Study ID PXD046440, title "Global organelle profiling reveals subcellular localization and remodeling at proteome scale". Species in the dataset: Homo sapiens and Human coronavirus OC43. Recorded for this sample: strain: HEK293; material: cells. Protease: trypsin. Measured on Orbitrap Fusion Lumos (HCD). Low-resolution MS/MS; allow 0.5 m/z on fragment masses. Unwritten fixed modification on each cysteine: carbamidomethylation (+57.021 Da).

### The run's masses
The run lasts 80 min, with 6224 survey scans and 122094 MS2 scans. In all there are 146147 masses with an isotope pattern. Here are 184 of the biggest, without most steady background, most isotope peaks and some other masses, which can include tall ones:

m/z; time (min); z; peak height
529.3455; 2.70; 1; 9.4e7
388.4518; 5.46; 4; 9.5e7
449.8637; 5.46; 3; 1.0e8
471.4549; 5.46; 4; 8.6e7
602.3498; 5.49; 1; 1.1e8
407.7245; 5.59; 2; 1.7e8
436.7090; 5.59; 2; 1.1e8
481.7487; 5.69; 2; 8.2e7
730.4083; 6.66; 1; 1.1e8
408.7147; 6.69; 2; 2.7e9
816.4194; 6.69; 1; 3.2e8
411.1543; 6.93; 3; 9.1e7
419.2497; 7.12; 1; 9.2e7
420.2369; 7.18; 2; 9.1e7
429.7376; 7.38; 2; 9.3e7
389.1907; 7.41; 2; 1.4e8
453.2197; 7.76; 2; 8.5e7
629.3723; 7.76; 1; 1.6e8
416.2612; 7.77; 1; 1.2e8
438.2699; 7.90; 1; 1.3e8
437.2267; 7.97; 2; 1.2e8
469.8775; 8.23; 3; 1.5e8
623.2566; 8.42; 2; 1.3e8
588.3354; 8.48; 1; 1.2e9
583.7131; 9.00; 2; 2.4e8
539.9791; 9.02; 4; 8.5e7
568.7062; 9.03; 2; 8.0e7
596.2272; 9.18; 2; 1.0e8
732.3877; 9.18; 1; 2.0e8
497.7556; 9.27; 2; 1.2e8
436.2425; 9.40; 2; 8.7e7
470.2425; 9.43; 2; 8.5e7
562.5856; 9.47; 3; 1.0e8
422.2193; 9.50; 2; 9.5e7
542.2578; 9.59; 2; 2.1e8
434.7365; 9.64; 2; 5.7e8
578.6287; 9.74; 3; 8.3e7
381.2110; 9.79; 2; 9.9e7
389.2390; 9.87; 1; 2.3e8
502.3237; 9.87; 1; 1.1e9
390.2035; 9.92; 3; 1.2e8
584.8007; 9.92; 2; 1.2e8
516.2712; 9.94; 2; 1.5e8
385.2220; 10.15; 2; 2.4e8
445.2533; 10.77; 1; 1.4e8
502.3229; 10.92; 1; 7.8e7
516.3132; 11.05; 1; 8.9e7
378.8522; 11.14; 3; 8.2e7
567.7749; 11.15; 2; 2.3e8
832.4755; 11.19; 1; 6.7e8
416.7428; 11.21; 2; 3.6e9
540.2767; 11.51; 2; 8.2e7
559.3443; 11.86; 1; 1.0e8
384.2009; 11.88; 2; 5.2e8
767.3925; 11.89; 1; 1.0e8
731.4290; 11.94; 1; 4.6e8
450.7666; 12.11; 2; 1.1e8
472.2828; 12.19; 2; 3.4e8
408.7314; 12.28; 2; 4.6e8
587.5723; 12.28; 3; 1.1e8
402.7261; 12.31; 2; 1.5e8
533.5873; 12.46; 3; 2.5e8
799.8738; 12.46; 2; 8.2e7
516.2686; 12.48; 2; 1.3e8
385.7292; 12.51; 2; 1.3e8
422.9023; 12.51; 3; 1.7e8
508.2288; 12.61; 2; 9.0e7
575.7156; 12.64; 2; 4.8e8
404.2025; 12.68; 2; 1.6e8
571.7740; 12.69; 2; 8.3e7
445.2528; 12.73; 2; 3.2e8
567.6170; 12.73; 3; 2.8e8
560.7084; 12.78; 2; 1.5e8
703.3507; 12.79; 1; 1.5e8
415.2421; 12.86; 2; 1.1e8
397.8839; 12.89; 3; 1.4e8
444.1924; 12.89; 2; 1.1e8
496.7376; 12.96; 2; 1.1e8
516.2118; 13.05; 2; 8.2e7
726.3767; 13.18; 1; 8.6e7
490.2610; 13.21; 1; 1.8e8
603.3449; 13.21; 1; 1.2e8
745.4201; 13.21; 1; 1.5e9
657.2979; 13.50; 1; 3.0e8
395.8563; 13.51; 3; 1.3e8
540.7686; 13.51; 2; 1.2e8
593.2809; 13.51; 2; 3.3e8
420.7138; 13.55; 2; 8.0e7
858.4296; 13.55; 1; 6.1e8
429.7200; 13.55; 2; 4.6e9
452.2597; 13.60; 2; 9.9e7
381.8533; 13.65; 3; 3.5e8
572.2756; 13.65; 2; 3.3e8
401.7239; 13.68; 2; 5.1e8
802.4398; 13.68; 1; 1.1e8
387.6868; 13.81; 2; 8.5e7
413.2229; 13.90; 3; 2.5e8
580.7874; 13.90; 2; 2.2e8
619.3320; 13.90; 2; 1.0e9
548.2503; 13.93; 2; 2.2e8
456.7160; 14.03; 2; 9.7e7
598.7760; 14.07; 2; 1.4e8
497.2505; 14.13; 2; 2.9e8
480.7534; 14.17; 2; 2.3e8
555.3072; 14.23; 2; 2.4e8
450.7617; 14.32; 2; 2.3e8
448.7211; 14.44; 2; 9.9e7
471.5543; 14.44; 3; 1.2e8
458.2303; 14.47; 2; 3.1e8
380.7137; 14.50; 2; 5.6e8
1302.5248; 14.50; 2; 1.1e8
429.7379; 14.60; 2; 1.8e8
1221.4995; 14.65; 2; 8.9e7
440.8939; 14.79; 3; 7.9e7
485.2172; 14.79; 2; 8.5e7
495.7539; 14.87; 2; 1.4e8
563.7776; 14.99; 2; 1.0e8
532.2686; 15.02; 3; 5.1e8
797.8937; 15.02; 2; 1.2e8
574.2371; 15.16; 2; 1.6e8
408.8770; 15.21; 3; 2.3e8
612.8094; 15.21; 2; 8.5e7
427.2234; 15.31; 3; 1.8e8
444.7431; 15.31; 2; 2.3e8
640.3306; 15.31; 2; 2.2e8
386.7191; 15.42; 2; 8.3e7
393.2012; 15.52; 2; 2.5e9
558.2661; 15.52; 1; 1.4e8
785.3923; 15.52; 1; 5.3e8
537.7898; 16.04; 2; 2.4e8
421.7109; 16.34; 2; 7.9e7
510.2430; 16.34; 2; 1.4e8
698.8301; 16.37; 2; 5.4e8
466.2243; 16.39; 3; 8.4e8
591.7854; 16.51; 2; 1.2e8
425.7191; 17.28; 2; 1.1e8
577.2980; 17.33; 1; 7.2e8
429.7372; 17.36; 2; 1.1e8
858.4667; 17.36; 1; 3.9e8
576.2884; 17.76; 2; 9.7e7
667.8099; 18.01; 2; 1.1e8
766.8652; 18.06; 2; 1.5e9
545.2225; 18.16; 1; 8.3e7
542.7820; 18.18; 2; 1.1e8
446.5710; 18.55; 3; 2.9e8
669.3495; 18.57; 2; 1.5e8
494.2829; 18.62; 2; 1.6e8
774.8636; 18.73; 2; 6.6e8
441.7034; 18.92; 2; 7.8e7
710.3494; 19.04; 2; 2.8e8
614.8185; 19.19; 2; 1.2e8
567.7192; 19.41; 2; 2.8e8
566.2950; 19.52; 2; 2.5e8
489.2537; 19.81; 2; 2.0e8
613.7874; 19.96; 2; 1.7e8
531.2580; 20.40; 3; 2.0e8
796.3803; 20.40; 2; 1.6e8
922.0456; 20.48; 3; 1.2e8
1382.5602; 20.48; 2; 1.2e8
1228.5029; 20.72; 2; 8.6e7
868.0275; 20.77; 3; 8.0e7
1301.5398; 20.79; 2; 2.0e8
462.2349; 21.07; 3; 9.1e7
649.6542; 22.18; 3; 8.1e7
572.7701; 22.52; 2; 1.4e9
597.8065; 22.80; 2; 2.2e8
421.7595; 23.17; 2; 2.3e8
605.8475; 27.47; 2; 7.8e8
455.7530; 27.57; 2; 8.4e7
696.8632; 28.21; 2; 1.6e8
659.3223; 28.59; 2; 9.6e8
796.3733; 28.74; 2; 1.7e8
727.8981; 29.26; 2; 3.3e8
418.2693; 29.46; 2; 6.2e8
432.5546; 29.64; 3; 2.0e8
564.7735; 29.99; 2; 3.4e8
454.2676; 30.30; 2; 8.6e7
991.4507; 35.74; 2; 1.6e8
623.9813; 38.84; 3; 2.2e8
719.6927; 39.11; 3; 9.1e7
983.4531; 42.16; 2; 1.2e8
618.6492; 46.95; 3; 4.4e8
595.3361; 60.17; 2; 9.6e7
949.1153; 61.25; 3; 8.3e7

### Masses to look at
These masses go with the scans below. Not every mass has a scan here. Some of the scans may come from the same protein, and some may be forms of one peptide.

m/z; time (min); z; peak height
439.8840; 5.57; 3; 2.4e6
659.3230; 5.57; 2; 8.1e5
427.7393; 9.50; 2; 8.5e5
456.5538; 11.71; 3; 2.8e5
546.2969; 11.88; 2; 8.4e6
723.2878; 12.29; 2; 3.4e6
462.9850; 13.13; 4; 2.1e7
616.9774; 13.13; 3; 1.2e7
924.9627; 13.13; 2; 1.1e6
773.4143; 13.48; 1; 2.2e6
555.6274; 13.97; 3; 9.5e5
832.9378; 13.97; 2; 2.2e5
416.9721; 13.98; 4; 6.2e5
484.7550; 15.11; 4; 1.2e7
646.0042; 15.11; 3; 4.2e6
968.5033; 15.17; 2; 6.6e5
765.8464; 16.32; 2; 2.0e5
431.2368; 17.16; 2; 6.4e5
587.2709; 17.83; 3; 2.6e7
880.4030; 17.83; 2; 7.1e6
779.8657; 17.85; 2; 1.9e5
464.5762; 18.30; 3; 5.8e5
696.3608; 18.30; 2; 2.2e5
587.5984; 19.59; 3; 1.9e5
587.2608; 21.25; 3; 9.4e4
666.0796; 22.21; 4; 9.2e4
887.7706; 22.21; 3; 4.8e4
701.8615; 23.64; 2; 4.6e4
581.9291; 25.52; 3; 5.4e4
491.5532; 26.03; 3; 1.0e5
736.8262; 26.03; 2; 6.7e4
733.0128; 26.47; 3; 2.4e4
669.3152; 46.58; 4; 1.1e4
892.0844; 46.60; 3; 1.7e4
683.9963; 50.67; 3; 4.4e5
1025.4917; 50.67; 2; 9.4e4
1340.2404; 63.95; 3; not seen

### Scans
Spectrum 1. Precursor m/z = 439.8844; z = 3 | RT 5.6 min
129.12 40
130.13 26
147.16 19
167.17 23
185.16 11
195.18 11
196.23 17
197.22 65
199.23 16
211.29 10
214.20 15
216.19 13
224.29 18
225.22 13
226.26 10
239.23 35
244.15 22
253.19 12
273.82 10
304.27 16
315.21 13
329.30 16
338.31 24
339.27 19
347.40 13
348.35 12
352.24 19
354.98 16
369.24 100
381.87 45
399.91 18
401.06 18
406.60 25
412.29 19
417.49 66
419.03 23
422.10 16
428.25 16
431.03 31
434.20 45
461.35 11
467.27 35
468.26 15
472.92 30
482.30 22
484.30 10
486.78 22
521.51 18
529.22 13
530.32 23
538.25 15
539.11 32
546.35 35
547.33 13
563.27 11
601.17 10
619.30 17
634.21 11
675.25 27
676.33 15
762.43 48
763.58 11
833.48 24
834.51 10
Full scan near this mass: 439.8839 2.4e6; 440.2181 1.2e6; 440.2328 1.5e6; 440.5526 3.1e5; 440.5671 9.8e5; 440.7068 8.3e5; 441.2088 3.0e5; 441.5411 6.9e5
Best match: QLNEASEENRK
Reliability: 0.99
Also possible: none found
Protein: Coiled-coil domain-containing protein 138 (CCDC138, Q96M89)
Assigned peaks:
  417.49 y7 2+
  762.43 y6
  434.20 precursor-H2O 3+
  381.87 y6 2+
  129.12 y1-H2O
  546.35 y4
  467.27 b4-H2O
  539.11 y9 2+
  338.31 y5 2+ or b3-H2O
  833.48 y7
  147.16 y1
  214.20 a2
  547.33 y4 isotope
  763.58 y6 isotope
  273.82 y4 2+
  834.51 y7 isotope

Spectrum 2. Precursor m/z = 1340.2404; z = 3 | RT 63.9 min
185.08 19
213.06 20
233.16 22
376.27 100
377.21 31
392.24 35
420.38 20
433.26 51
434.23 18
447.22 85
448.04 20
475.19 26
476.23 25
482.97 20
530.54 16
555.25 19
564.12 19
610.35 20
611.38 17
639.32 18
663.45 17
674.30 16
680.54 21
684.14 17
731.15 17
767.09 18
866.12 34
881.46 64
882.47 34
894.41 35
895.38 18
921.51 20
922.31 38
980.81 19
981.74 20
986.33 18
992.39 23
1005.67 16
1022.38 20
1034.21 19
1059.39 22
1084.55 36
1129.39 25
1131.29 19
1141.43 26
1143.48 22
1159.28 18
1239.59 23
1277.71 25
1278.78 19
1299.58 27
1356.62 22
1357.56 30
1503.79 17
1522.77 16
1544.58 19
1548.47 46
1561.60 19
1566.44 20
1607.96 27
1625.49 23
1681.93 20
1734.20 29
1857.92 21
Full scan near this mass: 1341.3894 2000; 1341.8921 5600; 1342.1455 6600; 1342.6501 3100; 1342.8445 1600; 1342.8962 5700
Best match: unassigned

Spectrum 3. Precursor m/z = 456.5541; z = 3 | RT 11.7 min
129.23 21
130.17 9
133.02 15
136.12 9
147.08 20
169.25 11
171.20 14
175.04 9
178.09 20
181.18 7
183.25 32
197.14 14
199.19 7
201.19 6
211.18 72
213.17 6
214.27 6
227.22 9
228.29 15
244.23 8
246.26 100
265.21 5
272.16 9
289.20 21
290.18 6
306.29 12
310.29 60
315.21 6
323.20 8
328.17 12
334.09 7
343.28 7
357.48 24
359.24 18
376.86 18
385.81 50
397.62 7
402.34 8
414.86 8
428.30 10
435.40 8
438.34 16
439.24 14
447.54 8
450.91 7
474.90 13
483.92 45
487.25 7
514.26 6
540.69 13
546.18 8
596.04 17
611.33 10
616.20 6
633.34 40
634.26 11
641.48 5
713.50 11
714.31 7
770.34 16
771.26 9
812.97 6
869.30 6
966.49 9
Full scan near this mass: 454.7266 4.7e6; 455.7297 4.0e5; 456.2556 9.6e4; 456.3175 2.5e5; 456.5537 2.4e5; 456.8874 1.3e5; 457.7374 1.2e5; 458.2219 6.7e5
Best match: CQIPVHSQENR
Reliability: 0.99
Also possible: none found
Protein: Protein TANC1 (TANC1, Q9C0D5)
Assigned peaks:
  385.81 y6 2+
  483.92 y8 2+
  633.34 y5
  289.20 y2 or b2
  376.86 y6-H2O 2+
  359.24 b6-H2O 2+
  770.34 y6
  133.02 a1
  540.69 y9 2+ or b9 2+
  474.90 y8-H2O 2+
  634.26 y5 isotope
  966.49 y8
  272.16 y2-NH3 or b2-NH3
  771.26 y6 isotope
  175.04 y1
  323.20 y8 3+
  546.18 y4
  435.40 y7 2+
  402.34 b3
  450.91 precursor-H2O 3+
  869.30 y7

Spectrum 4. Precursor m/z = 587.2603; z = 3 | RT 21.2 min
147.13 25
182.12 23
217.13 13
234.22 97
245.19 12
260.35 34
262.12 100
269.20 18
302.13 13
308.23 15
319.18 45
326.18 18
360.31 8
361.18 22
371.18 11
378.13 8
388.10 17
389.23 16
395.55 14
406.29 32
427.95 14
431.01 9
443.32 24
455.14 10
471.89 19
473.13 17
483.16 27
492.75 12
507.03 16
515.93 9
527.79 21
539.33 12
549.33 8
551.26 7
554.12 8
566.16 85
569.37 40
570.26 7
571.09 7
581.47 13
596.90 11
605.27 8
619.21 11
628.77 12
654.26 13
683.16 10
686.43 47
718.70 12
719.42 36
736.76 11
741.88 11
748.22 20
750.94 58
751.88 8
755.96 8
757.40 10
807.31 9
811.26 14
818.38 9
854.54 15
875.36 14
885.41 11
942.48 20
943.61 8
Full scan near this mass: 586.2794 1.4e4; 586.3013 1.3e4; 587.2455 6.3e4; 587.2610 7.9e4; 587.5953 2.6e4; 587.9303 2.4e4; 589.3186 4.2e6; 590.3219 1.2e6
Best match: DRWM(ox)NVGHEDDELK
Reliability: 0.99
Also possible: none found
Protein: Serine/threonine-protein kinase MARK2 (MARK2, Q7KZI7)
Assigned peaks:
  750.94 b12 2+
  686.43 b11 2+
  719.42 b5
  260.35 y2
  147.13 y1
  443.32 y7 2+
  748.22 y6
  942.48 y8
  471.89 y8 2+
  507.03 b8 2+
  875.36 b7
  581.47 precursor-H2O 3+
  628.77 b10 2+
  619.21 y5
  885.41 y7
  818.38 b6
  807.31 b13 2+
  605.27 b4
  360.31 b5 2+
  943.61 y8 isotope
  571.09 b9 2+

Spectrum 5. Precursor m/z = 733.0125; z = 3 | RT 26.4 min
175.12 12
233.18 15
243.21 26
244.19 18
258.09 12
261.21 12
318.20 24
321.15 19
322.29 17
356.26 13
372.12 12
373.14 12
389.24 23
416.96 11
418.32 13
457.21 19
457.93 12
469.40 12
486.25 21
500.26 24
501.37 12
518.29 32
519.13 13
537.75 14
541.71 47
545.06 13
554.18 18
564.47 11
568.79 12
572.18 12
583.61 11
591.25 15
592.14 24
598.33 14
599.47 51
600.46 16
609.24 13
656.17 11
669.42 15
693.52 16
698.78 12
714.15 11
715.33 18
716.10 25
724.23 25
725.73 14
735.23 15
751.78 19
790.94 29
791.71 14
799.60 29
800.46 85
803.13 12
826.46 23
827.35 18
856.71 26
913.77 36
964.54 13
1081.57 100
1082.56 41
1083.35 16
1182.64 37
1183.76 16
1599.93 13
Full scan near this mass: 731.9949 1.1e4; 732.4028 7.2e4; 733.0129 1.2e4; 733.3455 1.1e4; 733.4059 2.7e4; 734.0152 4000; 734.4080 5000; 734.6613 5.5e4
Best match: DQQNLPYGVTPASPSGHSQ(deam)GR
Reliability: 0.90
Also possible: none found
Protein: Serine/threonine-protein kinase MARK2 (MARK2, Q7KZI7)
Assigned peaks:
  1081.57 y11
  599.47 b5
  541.71 y11 2+
  1082.56 y11 isotope
  1182.64 y12
  913.77 y18 2+
  790.94 y16-H2O 2+
  856.71 y17 2+
  592.14 y12 2+
  826.46 y8
  486.25 b4
  751.78 y15 2+
  600.46 b5 isotope
  1183.76 y12 isotope
  735.23 b14 2+
  598.33 b11-H2O 2+
  175.12 y1
  372.12 b3

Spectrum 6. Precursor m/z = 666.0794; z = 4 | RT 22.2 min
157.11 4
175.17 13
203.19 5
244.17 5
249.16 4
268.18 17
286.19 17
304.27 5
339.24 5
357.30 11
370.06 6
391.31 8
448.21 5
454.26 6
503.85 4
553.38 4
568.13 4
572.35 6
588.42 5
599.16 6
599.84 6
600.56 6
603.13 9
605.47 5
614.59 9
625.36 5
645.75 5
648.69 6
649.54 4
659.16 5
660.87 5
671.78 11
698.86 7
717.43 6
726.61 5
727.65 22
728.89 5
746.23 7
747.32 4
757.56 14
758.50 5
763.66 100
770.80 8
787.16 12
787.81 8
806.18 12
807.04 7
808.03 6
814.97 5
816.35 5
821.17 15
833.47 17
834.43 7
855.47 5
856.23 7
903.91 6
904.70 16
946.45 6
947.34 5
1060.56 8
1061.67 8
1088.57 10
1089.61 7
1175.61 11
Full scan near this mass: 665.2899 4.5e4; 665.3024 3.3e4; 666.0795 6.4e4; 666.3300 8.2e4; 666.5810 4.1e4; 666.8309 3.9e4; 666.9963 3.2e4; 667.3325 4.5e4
Best match: DSTAPQRVPVASPSAHNISSSGGAPDR
Reliability: 0.99
Also possible: none found
Protein: a variant or close relative of Serine/threonine-protein kinase MARK2 (MARK2, Q7KZI7)
Assigned peaks:
  833.47 y9
  286.19 b3-H2O
  175.17 y1
  787.16 y24 3+
  806.18 y17 2+
  357.30 b4-H2O
  603.13 y19 3+
  770.80 y16 2+
  1060.56 y11
  834.43 y9 isotope
  946.45 y10
  572.35 y6
  903.91 y19 2+
  454.26 b5-H2O
  605.47 b12 2+
  816.35 y9-NH3
  304.27 b3
  203.19 b2
  157.11 y1-H2O

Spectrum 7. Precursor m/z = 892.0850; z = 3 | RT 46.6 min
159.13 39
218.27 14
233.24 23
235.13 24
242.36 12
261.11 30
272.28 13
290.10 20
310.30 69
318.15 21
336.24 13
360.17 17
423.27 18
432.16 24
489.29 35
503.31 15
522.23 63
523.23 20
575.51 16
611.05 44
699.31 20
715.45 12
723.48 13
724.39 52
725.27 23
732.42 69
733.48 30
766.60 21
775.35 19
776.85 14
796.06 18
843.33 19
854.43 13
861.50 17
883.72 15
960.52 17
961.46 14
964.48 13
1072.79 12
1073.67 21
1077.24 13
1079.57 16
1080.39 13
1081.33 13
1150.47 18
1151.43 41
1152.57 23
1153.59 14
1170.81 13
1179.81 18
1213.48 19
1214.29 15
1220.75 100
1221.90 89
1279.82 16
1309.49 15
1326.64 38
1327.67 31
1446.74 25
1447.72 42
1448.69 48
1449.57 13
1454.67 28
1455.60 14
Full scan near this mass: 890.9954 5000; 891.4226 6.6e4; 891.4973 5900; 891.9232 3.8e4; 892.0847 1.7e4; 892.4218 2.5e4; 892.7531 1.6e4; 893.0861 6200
Best match: WMNVGHEDDELKPYVEPLPDYK
Reliability: 0.99
Also possible: none found
Protein: Serine/threonine-protein kinase MARK2 (MARK2, Q7KZI7)
Assigned peaks:
  1220.75 y10
  1221.90 y10 isotope
  310.30 y2
  732.42 y6
  522.23 y4
  611.05 y10 2+
  159.13 immonium W
  1326.64 b11
  1327.67 b11 isotope
  733.48 y6 isotope
  1454.67 b12
  432.16 b3
  318.15 b2
  523.23 y4 isotope
  290.10 a2
  1213.48 b10
  796.06 y13 2+
  861.50 y7
  960.52 y8
  503.31 a4
  1214.29 b10 isotope
  1455.60 b12 isotope
  854.43 b7
  1077.24 b18 2+
  715.45 y6-NH3 or y18 3+
  1072.79 y18 2+

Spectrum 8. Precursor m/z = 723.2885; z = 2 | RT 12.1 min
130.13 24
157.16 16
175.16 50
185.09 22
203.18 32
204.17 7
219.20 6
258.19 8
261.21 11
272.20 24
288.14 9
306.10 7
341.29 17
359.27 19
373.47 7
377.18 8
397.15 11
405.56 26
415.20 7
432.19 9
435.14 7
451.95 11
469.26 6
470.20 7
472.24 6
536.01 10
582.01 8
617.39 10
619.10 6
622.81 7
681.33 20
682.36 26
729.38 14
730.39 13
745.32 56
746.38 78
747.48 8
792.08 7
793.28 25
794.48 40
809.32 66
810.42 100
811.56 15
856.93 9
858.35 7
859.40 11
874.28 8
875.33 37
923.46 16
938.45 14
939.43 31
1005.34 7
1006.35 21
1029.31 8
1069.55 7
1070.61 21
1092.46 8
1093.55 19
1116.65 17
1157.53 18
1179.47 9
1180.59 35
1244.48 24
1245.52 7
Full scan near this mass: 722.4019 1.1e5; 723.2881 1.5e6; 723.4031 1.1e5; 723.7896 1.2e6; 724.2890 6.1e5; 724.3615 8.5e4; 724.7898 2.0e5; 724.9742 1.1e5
Best match: TTSSMEPNEM(ox)M(ox)R
Reliability: 0.95
Also possible: none found
Protein: Serine/threonine-protein kinase MARK2 (MARK2, Q7KZI7)
Assigned peaks:
  809.32 y6
  175.16 y1 or a2
  203.18 b2
  405.56 y6 2+
  272.20 b3-H2O
  185.09 b2-H2O
  359.27 b4-H2O
  157.16 y1-H2O
  938.45 y7
  377.18 b4
  1069.55 y8
  469.26 y3
  619.10 b6-H2O

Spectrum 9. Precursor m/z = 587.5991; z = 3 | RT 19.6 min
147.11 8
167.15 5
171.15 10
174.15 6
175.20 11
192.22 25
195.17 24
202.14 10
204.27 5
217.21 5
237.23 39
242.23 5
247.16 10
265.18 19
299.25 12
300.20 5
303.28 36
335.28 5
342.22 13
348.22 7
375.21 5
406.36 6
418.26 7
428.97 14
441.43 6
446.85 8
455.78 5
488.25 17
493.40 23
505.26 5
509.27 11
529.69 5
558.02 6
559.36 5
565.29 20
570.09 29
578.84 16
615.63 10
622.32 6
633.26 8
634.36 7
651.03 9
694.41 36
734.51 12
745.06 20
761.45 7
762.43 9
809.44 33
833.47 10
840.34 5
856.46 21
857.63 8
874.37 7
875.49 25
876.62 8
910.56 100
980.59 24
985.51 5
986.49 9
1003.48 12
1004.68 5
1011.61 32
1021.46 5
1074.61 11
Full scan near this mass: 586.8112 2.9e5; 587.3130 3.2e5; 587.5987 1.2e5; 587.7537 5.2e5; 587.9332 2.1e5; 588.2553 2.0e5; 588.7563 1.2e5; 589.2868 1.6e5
Best match: NSATSADEQ(deam)PHIGNYR
Reliability: 0.98
Also possible: none found
Protein: Serine/threonine-protein kinase MARK2 (MARK2, Q7KZI7)
Assigned peaks:
  694.41 y12 2+
  570.09 b11 2+
  493.40 y8 2+
  856.46 y7
  745.06 y13 2+
  428.97 y7 2+
  509.27 y4
  175.20 y1
  202.14 b2
  615.63 y10 2+
  651.03 y11 2+
  857.63 y7 isotope
  558.02 y9 2+
  174.15 a2
  622.32 y5
  985.51 y8

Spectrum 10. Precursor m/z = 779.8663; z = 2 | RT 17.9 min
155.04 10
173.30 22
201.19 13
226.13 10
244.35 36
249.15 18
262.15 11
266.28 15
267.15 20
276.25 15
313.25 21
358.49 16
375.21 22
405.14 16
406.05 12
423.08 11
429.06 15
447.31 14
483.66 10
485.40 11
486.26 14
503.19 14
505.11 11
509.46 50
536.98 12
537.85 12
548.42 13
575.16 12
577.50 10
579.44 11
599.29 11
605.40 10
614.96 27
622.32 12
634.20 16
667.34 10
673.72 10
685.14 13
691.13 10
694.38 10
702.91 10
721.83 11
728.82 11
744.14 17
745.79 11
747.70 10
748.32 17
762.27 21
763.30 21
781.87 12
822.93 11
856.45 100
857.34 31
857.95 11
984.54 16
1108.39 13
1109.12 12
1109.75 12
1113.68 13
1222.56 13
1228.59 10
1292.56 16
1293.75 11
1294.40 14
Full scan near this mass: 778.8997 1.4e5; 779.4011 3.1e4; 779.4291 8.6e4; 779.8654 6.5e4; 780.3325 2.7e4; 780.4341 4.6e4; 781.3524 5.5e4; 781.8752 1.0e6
Against scan 9, this peptide measures about 202.06 Da lighter. The peaks in common include that scan's y4, y5, y7 and y7 2+.
Best match: ATSADEQPHIGNYR
Reliability: 0.99
Also possible: none found
Protein: Serine/threonine-protein kinase MARK2 (MARK2, Q7KZI7)
Assigned peaks:
  856.45 y7
  509.46 y4
  857.34 y7 isotope
  614.96 y10 2+
  173.30 b2
  313.25 b4-H2O
  984.54 y8
  429.06 y7 2+
  1113.68 y9
  622.32 y5
  575.16 b6
  155.04 b2-H2O
  605.40 y5-NH3
  1228.59 y10

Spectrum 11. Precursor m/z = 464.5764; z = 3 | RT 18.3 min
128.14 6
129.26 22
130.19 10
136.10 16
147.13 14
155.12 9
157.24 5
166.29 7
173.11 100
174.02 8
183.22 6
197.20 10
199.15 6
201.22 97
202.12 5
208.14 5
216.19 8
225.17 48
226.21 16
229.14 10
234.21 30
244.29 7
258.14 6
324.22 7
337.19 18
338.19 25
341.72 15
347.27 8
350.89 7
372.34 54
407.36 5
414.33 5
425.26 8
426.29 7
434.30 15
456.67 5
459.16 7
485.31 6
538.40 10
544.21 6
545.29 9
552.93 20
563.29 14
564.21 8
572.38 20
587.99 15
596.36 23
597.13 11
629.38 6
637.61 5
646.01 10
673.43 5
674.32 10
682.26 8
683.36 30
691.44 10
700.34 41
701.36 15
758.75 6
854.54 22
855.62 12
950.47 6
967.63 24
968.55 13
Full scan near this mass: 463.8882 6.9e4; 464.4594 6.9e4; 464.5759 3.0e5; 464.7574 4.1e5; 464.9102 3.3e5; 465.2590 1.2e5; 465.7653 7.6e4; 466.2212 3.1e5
Best match: TVSHLYQESISK
Reliability: 0.99
Also possible: none found
Protein: Protein TANC1 (TANC1, Q9C0D5)
Assigned peaks:
  173.11 a2
  201.22 b2
  234.21 y2
  683.36 b6-H2O
  967.63 y8
  596.36 y10 2+
  854.54 y7
  552.93 y9 2+
  136.10 immonium Y
  434.30 y4
  147.13 y1
  563.29 y5
  968.55 y8 isotope
  855.62 y7 isotope
  538.40 b5
  646.01 y11 2+
  691.44 y6
  545.29 y5-H2O
  216.19 y2-H2O
  425.26 b4
  347.27 y3
  183.22 b2-H2O

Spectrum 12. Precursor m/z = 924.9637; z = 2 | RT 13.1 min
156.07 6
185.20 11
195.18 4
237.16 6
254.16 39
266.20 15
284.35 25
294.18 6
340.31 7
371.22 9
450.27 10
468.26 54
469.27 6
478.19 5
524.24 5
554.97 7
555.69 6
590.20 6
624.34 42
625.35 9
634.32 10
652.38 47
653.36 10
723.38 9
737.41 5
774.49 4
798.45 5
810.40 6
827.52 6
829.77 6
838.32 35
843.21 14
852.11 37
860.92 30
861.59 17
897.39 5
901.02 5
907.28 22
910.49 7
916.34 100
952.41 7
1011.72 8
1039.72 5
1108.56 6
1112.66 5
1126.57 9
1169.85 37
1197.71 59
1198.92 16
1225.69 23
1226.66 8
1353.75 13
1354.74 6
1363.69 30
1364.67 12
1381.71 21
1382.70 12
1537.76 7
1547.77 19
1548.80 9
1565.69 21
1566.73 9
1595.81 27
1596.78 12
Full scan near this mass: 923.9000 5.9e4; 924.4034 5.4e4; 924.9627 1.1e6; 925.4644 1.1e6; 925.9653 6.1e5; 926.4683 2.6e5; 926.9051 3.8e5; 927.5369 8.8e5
Best match: PRPSADLTNSSAPSPSHK
Reliability: 0.99
Also possible: none found
Protein: Serine/threonine-protein kinase MARK2 (MARK2, Q7KZI7)
Assigned peaks:
  916.34 precursor-H2O 2+
  1197.71 b12
  468.26 y4
  652.38 y6
  624.34 b6
  254.16 b2
  852.11 b17 2+
  838.32 b8
  1363.69 b14-H2O
  1595.81 y16
  284.35 y2
  1225.69 y12
  1381.71 b14
  1565.69 b16
  1547.77 b16-H2O
  266.20 y2-H2O
  1353.75 a14
  1596.78 y16 isotope
  1382.70 b14 isotope
  450.27 y4-H2O
  653.36 y6 isotope
  634.32 y6-H2O
  371.22 y3
  1126.57 b11
  1566.73 b16 isotope
  723.38 y7
  625.35 b6 isotope
  1226.66 y12 isotope
  952.41 b9
  1537.76 a16
  810.40 y8
  237.16 b2-NH3
  1108.56 b11-H2O
  469.27 y4 isotope
  737.41 b7
  798.45 y16 2+
  897.39 y9
  1039.72 b10
  1112.66 y11

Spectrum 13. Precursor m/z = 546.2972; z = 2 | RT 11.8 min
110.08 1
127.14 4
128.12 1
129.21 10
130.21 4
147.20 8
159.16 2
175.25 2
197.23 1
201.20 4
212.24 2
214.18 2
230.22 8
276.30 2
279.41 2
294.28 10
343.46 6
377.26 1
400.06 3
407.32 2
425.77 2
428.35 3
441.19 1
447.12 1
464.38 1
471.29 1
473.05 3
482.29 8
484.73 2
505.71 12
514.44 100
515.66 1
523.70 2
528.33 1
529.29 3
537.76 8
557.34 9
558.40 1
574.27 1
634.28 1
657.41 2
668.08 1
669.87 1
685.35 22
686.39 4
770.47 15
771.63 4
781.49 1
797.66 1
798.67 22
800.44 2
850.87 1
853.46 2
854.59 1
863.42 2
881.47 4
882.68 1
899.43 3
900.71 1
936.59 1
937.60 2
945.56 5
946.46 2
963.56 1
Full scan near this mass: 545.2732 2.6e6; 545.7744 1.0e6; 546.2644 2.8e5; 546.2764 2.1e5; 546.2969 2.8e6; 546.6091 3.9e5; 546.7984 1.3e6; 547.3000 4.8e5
Best match: RGTLEQIM(ox)K
Reliability: 0.99
Also possible: none found
Protein: Serine/threonine-protein kinase MARK2 (MARK2, Q7KZI7) (or a close relative)
Assigned peaks:
  798.67 b7
  685.35 b6
  770.47 a7
  294.28 y2
  129.21 a1 or y1-H2O
  557.34 b5
  147.20 y1
  945.56 b8
  686.39 b6 isotope
  529.29 a5
  428.35 b4
  276.30 y2-H2O
  657.41 a6
  946.46 b8 isotope
  558.40 b5 isotope

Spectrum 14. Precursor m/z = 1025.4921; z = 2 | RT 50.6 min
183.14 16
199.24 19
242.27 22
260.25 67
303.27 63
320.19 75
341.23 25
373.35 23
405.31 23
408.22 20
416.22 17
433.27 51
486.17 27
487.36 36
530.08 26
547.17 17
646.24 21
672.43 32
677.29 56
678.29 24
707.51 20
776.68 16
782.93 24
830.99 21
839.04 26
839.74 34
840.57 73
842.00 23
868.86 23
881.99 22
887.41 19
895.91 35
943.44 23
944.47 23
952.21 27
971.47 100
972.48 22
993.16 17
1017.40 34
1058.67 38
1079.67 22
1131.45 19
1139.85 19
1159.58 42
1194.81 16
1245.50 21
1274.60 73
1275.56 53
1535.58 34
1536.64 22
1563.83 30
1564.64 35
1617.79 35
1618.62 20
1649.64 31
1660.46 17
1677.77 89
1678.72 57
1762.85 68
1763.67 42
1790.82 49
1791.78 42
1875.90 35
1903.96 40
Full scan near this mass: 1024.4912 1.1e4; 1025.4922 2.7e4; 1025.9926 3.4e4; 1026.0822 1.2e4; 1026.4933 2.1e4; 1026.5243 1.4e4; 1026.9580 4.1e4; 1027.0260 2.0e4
Best match: YRIPFYMSTDCENLLK
Reliability: 0.99
Also possible: none found
Protein: Serine/threonine-protein kinase MARK2 (MARK2, Q7KZI7) (or a close relative)
Assigned peaks:
  971.47 b7
  1677.77 b13
  320.19 b2
  1274.60 b10
  840.57 b6
  260.25 y2
  303.27 b2-NH3
  1678.72 b13 isotope
  677.29 b5
  1275.56 b10 isotope
  433.27 b3
  1790.82 b14
  1159.58 b9
  1791.78 b14 isotope
  1903.96 b15
  1058.67 b8
  487.36 y4
  1564.64 b12 isotope
  895.91 b14 2+
  1617.79 y13
  1563.83 b12
  530.08 b8 2+
  678.29 b5 isotope
  373.35 y3
  943.44 a7 or b15-H2O 2+
  405.31 a3
  972.48 b7 isotope
  242.27 y2-H2O
  1079.67 y9
  1618.62 y13 isotope
  416.22 b3-NH3

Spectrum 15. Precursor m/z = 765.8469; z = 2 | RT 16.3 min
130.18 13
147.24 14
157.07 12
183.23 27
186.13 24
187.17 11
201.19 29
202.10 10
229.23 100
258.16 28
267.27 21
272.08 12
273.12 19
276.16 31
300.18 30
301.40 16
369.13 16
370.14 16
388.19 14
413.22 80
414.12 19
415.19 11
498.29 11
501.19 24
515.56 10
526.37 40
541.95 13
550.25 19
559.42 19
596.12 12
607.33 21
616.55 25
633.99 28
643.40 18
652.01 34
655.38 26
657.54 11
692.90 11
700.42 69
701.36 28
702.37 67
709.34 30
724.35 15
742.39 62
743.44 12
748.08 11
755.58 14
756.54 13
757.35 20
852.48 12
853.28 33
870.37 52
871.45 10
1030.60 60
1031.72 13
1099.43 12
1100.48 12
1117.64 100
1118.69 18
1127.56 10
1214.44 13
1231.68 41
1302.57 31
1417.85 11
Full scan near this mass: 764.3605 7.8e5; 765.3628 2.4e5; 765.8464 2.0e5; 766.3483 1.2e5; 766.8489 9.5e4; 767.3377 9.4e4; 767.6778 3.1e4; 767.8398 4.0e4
Best match: LDANSCQSELHEK
Reliability: 0.99
Also possible: none found
Protein: Serine/threonine-protein kinase MARK2 (MARK2, Q7KZI7)
Assigned peaks:
  1117.64 y9
  229.23 b2
  413.22 y3
  742.39 y6
  1030.60 y8
  870.37 y7
  1231.68 y10
  526.37 y4
  652.01 y11 2+
  276.16 y2
  1302.57 y11
  300.18 b3
  709.34 y12 2+
  201.19 a2
  258.16 y2-H2O
  655.38 y5
  616.55 y10 2+
  501.19 b5
  414.12 y3 isotope
  559.42 y9 2+
  1118.69 y9 isotope
  724.35 y6-H2O
  147.24 y1
  1031.72 y8 isotope
  852.48 y7-H2O
  743.44 y6 isotope
  692.90 b12 2+
  871.45 y7 isotope

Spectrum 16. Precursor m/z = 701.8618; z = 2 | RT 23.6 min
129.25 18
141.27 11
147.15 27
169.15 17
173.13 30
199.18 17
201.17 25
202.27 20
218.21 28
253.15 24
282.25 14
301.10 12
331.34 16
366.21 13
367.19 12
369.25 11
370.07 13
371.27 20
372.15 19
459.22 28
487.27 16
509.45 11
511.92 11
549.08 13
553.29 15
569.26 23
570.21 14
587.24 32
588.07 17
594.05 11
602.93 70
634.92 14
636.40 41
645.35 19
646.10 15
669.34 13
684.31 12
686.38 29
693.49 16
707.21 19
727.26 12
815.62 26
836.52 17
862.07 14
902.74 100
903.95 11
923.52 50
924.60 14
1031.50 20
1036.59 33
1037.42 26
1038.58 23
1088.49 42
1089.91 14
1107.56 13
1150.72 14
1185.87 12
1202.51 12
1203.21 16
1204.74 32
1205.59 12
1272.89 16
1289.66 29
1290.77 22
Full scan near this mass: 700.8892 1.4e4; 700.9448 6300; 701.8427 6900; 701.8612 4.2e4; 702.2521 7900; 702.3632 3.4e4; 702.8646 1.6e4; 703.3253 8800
Best match: ISNGESEVQQLAK
Reliability: 0.99
Also possible: none found
Protein: VWFA and cache domain-containing protein 1 (CACHD1, Q5VU97)
Assigned peaks:
  902.74 y8
  1088.49 y10
  636.40 y12-H2O 2+
  587.24 y5
  173.13 a2
  686.38 y6
  1289.66 y12
  459.22 y4
  218.21 y2
  147.15 y1
  815.62 y7
  201.17 b2
  1290.77 y12 isotope
  1031.50 y9
  645.35 y12 2+
  331.34 y3
  669.34 y6-NH3
  1202.51 y11

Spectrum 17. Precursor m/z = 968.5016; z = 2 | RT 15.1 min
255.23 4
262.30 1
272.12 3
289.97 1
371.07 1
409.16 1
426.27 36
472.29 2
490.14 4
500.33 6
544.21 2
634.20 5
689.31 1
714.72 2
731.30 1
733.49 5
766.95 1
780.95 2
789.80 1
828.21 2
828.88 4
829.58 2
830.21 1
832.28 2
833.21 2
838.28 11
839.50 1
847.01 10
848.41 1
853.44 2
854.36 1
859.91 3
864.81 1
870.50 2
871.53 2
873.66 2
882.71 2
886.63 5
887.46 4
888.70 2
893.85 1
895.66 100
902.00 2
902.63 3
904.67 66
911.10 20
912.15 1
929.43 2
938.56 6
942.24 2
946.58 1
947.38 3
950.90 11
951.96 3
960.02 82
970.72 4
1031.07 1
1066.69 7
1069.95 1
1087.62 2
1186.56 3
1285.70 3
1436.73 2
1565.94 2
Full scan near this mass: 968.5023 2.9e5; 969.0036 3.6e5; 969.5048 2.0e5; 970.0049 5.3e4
Best match: DRVETLRPHVVGSGGNDK
Reliability: 0.99
Also possible: none found
Protein: Serine/threonine-protein kinase MARK2 (MARK2, Q7KZI7)
Assigned peaks:
  895.66 b17 2+
  911.10 y17 2+
  838.28 b16 2+
  1066.69 y11
  500.33 b4
  634.20 y7
  733.49 y8
  255.23 b2-NH3
  490.14 y5
  1285.70 b11-NH3
  272.12 b2
  1186.56 b10-NH3
  853.44 b7-NH3
  1436.73 y14
  780.95 b15 2+
  870.50 b7
  871.53 b7 isotope
  854.36 b7-NH3 isotope

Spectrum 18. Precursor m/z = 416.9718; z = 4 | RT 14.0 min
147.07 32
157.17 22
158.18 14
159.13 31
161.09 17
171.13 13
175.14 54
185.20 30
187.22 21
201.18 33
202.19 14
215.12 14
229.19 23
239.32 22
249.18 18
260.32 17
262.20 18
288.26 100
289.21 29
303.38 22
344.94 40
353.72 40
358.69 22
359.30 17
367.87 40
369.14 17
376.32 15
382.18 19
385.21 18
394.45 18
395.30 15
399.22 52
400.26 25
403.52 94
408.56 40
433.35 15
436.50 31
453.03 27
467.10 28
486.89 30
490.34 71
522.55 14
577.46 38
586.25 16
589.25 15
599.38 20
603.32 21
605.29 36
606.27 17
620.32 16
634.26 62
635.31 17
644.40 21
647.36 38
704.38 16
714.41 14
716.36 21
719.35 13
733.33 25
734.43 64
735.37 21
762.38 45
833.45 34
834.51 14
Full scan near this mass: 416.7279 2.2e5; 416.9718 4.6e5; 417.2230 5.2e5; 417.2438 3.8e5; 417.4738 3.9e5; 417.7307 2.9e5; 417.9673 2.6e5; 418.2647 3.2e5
Against scan 17, the neutral mass is about 271.13 Da lighter. Recurring here: scan 17's y5, y7 and y8. Moved by the same mass: scan 17's b4 to 229.19 (b2 here), b7 to 599.38 (b5 here).
Best match: VETLRPHVVGSGGNDK
Reliability: 0.99
Also possible: none found
Protein: Serine/threonine-protein kinase MARK2 (MARK2, Q7KZI7)
Assigned peaks:
  490.34 y5
  634.26 y7
  833.45 b7
  201.18 a2
  147.07 y1
  467.10 b8 2+
  733.33 y8
  229.19 b2
  599.38 b5
  262.20 y2
  635.31 y7 isotope
  834.51 b7 isotope
  719.35 y14 2+

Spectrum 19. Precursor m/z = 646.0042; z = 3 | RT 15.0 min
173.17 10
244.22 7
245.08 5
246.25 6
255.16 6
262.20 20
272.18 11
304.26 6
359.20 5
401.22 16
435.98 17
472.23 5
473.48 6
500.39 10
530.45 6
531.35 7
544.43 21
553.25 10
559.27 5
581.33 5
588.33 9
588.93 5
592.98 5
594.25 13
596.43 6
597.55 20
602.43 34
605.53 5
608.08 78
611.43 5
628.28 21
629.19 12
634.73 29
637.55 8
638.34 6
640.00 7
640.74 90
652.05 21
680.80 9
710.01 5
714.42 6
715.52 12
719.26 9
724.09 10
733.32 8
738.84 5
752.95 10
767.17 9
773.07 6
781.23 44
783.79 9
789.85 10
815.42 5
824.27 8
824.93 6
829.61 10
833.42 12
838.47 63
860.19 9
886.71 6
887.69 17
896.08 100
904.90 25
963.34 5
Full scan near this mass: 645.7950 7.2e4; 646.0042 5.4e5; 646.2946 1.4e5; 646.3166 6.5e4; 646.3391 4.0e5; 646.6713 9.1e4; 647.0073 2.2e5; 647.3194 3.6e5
The same neutral mass as scan 17, in a different charge state and at about the same time. Recurring here: scan 17's b2, b4, b15 2+ and y8.
Best match: DRVETLRPHVVGSGGNDK
Reliability: 0.99
Also possible: none found
Protein: Serine/threonine-protein kinase MARK2 (MARK2, Q7KZI7)
Assigned peaks:
  608.08 y17 3+
  781.23 b15 2+
  602.43 b10 2+
  652.05 b11 2+
  262.20 y2
  597.55 b17 3+
  435.98 b7 2+
  833.42 y16 2+
  272.18 b2
  724.09 b13 2+
  553.25 b9 2+ or b16-H2O 3+
  500.39 b4
  680.80 b12 2+
  719.26 y14 2+
  783.79 y15 2+
  733.32 y8
  255.16 b2-NH3
  714.42 b6
  359.20 y3-NH3
  815.42 y9-NH3

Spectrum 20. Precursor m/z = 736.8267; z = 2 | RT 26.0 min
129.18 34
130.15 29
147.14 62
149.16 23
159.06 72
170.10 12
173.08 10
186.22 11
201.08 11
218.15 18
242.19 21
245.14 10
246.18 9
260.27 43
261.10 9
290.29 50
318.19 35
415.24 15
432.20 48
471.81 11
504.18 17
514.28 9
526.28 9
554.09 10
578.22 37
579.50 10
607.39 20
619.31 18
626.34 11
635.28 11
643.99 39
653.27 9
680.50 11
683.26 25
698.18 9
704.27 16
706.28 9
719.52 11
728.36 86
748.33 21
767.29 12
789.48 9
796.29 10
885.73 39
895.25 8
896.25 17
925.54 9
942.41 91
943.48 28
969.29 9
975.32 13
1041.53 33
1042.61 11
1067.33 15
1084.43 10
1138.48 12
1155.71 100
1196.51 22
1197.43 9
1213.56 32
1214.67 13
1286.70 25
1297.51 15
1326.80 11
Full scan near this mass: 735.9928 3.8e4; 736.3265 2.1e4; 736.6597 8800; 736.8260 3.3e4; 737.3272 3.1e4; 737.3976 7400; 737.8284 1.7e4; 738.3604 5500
Compared with scan 7, this peptide measures about 1201.59 Da lighter. Shared peaks include that scan's b2, b3 and b10. Moved by the same mass, divided by the ion's charge: that scan's y18 2+ to 471.81 (y8 2+ here).
Best match: WMNVGHEDDELK
Reliability: 0.99
Also possible: none found
Protein: Serine/threonine-protein kinase MARK2 (MARK2, Q7KZI7)
Assigned peaks:
  1155.71 y10
  942.41 y8
  147.14 y1
  290.29 a2
  432.20 b3
  260.27 y2
  643.99 y11 2+
  578.22 y10 2+
  318.19 b2
  129.18 y1-H2O
  1041.53 y9
  1213.56 b10
  943.48 y8 isotope
  1286.70 y11
  1196.51 b10-NH3
  748.33 y6
  242.19 y2-H2O
  607.39 b10 2+
  619.31 y5
  504.18 y4
  415.24 b3-NH3
  1214.67 b10 isotope
  471.81 y8 2+
  1042.61 y9 isotope
  1084.43 b9
  514.28 b4-NH3
  1197.43 b10-NH3 isotope

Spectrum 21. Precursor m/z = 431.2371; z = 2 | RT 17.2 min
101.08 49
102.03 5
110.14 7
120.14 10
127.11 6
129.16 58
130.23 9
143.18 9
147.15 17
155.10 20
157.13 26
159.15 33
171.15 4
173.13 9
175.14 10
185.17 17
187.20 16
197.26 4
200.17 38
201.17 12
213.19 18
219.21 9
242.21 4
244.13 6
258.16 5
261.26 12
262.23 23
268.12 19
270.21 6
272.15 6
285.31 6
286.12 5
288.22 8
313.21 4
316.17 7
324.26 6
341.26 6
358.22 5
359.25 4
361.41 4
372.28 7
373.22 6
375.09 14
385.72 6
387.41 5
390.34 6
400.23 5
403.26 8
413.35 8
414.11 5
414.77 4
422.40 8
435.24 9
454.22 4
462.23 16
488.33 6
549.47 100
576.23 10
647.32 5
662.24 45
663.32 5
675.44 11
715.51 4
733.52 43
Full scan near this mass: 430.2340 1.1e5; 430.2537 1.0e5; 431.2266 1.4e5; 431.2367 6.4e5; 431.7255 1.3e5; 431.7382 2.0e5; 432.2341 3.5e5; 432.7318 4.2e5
Best match: GAALSSLDK
Reliability: 0.99
Also possible: none found
Protein: Protein TANC1 (TANC1, Q9C0D5)
Assigned peaks:
  549.47 y5
  129.16 b2
  101.08 a2
  662.24 y6
  733.52 y7
  200.17 b3
  262.23 y2
  147.15 y1
  462.23 y4
  375.09 y3
  422.40 precursor-H2O 2+
  372.28 a5
  400.23 b5
  663.32 y6 isotope
  313.21 b4

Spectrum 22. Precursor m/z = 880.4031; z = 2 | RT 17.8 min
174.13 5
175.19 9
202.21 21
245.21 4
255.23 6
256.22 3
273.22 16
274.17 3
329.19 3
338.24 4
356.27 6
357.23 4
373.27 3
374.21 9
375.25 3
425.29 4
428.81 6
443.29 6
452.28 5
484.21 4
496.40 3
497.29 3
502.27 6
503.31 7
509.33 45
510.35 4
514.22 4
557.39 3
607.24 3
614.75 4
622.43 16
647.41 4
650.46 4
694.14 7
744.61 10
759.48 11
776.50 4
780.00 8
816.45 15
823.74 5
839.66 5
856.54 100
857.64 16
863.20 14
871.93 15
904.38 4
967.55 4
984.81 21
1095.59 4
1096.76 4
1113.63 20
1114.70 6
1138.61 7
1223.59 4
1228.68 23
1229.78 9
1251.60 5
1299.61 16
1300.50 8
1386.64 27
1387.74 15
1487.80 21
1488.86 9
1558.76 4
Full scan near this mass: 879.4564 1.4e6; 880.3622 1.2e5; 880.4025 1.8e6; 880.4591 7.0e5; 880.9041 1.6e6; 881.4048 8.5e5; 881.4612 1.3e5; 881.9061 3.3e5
Against scan 9, this peptide measures about 0.98 Da lighter. Shared peaks include scan 9's b2, y1, y4, y5, y7, y12 2+ and y13 2+.
Best match: NSATSADEQPHIGNYR
Reliability: 0.99
Also possible: none found
Protein: Serine/threonine-protein kinase MARK2 (MARK2, Q7KZI7)
Assigned peaks:
  856.54 y7
  509.33 y4
  1386.64 y12
  1228.68 y10
  1487.80 y13
  202.21 b2
  1113.63 y9
  1299.61 y11
  622.43 y5
  273.22 b3
  857.64 y7 isotope
  1387.74 y12 isotope
  759.48 y6
  744.61 y13 2+
  1488.86 y13 isotope
  1229.78 y10 isotope
  374.21 b4
  175.19 y1
  780.00 y14 2+
  1300.50 y11 isotope
  694.14 y12 2+
  1138.61 b11
  443.29 b5-H2O
  1114.70 y9 isotope
  255.23 b3-H2O
  356.27 b4-H2O
  174.13 a2
  1251.60 b12
  452.28 y3
  338.24 y2
  967.55 y8-NH3
  1558.76 y14
  510.35 y4 isotope
  650.46 y11 2+
  776.50 b8
  647.41 b7
  1223.59 a12
  904.38 b9
  245.21 a3
  514.22 b6-H2O
  1095.59 y9-H2O
  557.39 y9 2+
  375.25 b4 isotope

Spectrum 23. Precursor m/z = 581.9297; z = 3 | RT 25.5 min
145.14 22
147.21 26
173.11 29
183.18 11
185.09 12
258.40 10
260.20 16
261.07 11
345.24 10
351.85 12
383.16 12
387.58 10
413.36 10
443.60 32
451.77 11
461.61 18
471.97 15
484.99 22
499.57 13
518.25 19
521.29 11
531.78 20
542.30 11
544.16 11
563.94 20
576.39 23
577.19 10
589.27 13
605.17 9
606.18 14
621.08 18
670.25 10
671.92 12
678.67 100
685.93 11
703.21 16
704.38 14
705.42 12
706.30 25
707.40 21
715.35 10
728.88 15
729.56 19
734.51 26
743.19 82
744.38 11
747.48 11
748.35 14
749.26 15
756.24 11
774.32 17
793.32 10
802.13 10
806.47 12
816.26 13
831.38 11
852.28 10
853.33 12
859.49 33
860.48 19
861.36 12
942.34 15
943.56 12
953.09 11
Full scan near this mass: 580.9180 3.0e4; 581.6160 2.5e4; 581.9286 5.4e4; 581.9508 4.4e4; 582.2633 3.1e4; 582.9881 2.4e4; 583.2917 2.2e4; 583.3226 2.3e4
Relative to scan 4, the neutral mass is about 15.99 Da lighter. Shared peaks include scan 4's y1, y2, y6, y7 2+, y8 and y8 2+. Moved by the same mass, divided by the ion's charge: scan 4's b4 to 589.27, b5 to 703.21, b7 to 859.49, b10 2+ to 621.08, b11 2+ to 678.67.
Best match: DRWMNVGHEDDELK
Reliability: 0.99
Also possible: none found
Protein: Serine/threonine-protein kinase MARK2 (MARK2, Q7KZI7)
Assigned peaks:
  678.67 b11 2+
  743.19 b12 2+
  859.49 b7
  443.60 y7 2+
  147.21 y1
  860.48 b7 isotope
  621.08 b10 2+
  703.21 b5
  260.20 y2
  471.97 y8 2+
  942.34 y8
  748.35 y6
  589.27 b4
  521.29 y9 2+

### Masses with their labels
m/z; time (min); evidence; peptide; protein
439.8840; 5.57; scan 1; QLNEASEENRK; CCDC138
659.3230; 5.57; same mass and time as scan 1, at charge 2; QLNEASEENRK; CCDC138
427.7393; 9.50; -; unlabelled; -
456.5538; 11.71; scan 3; CQIPVHSQENR; TANC1
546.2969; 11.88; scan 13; RGTLEQIM(ox)K; MARK2 (or a close relative)
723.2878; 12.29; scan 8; TTSSMEPNEM(ox)M(ox)R; MARK2
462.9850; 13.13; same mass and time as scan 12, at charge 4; PRPSADLTNSSAPSPSHK; MARK2
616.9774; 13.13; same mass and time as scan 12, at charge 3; PRPSADLTNSSAPSPSHK; MARK2
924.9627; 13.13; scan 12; PRPSADLTNSSAPSPSHK; MARK2
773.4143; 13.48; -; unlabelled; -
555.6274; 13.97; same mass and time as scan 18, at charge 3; VETLRPHVVGSGGNDK; MARK2
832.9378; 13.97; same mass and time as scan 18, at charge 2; VETLRPHVVGSGGNDK; MARK2
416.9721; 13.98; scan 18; VETLRPHVVGSGGNDK; MARK2
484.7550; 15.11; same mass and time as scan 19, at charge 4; DRVETLRPHVVGSGGNDK; MARK2
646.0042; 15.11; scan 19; DRVETLRPHVVGSGGNDK; MARK2
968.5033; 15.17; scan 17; DRVETLRPHVVGSGGNDK; MARK2
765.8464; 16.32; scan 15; LDANSCQSELHEK; MARK2
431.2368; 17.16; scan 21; GAALSSLDK; TANC1
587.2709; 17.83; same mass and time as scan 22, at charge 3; NSATSADEQPHIGNYR; MARK2
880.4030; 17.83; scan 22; NSATSADEQPHIGNYR; MARK2
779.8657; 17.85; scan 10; ATSADEQPHIGNYR; MARK2
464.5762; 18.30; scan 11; TVSHLYQESISK; TANC1
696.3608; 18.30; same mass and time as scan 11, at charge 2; TVSHLYQESISK; TANC1
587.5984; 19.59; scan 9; NSATSADEQ(deam)PHIGNYR; MARK2
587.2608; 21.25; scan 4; DRWM(ox)NVGHEDDELK; MARK2
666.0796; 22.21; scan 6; DSTAPQRVPVASPSAHNISSSGGAPDR; a variant or close relative of MARK2
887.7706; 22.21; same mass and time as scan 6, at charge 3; DSTAPQRVPVASPSAHNISSSGGAPDR; a variant or close relative of MARK2
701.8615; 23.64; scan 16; ISNGESEVQQLAK; CACHD1
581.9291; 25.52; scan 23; DRWMNVGHEDDELK; MARK2
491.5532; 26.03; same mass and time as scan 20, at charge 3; WMNVGHEDDELK; MARK2
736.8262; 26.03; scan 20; WMNVGHEDDELK; MARK2
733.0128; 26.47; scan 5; DQQNLPYGVTPASPSGHSQ(deam)GR; MARK2
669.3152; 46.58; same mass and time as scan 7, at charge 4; WMNVGHEDDELKPYVEPLPDYK; MARK2
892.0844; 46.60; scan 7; WMNVGHEDDELKPYVEPLPDYK; MARK2
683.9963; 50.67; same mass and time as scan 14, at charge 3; YRIPFYMSTDCENLLK; MARK2 (or a close relative)
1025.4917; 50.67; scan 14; YRIPFYMSTDCENLLK; MARK2 (or a close relative)
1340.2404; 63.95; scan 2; unlabelled; -

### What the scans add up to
- Scans 3, 11 and 21: 3 peptides of Protein TANC1 (TANC1, Q9C0D5). These scans cover residues 1168-1176, 1808-1818 and 1822-1833 of its 1861 residues.
- Scans 4, 5, 6, 7, 8, 9, 10, 12, 13, 14, 15, 17, 18, 19, 20, 22 and 23: 14 peptides of Serine/threonine-protein kinase MARK2 (MARK2, Q7KZI7) or of its close relatives.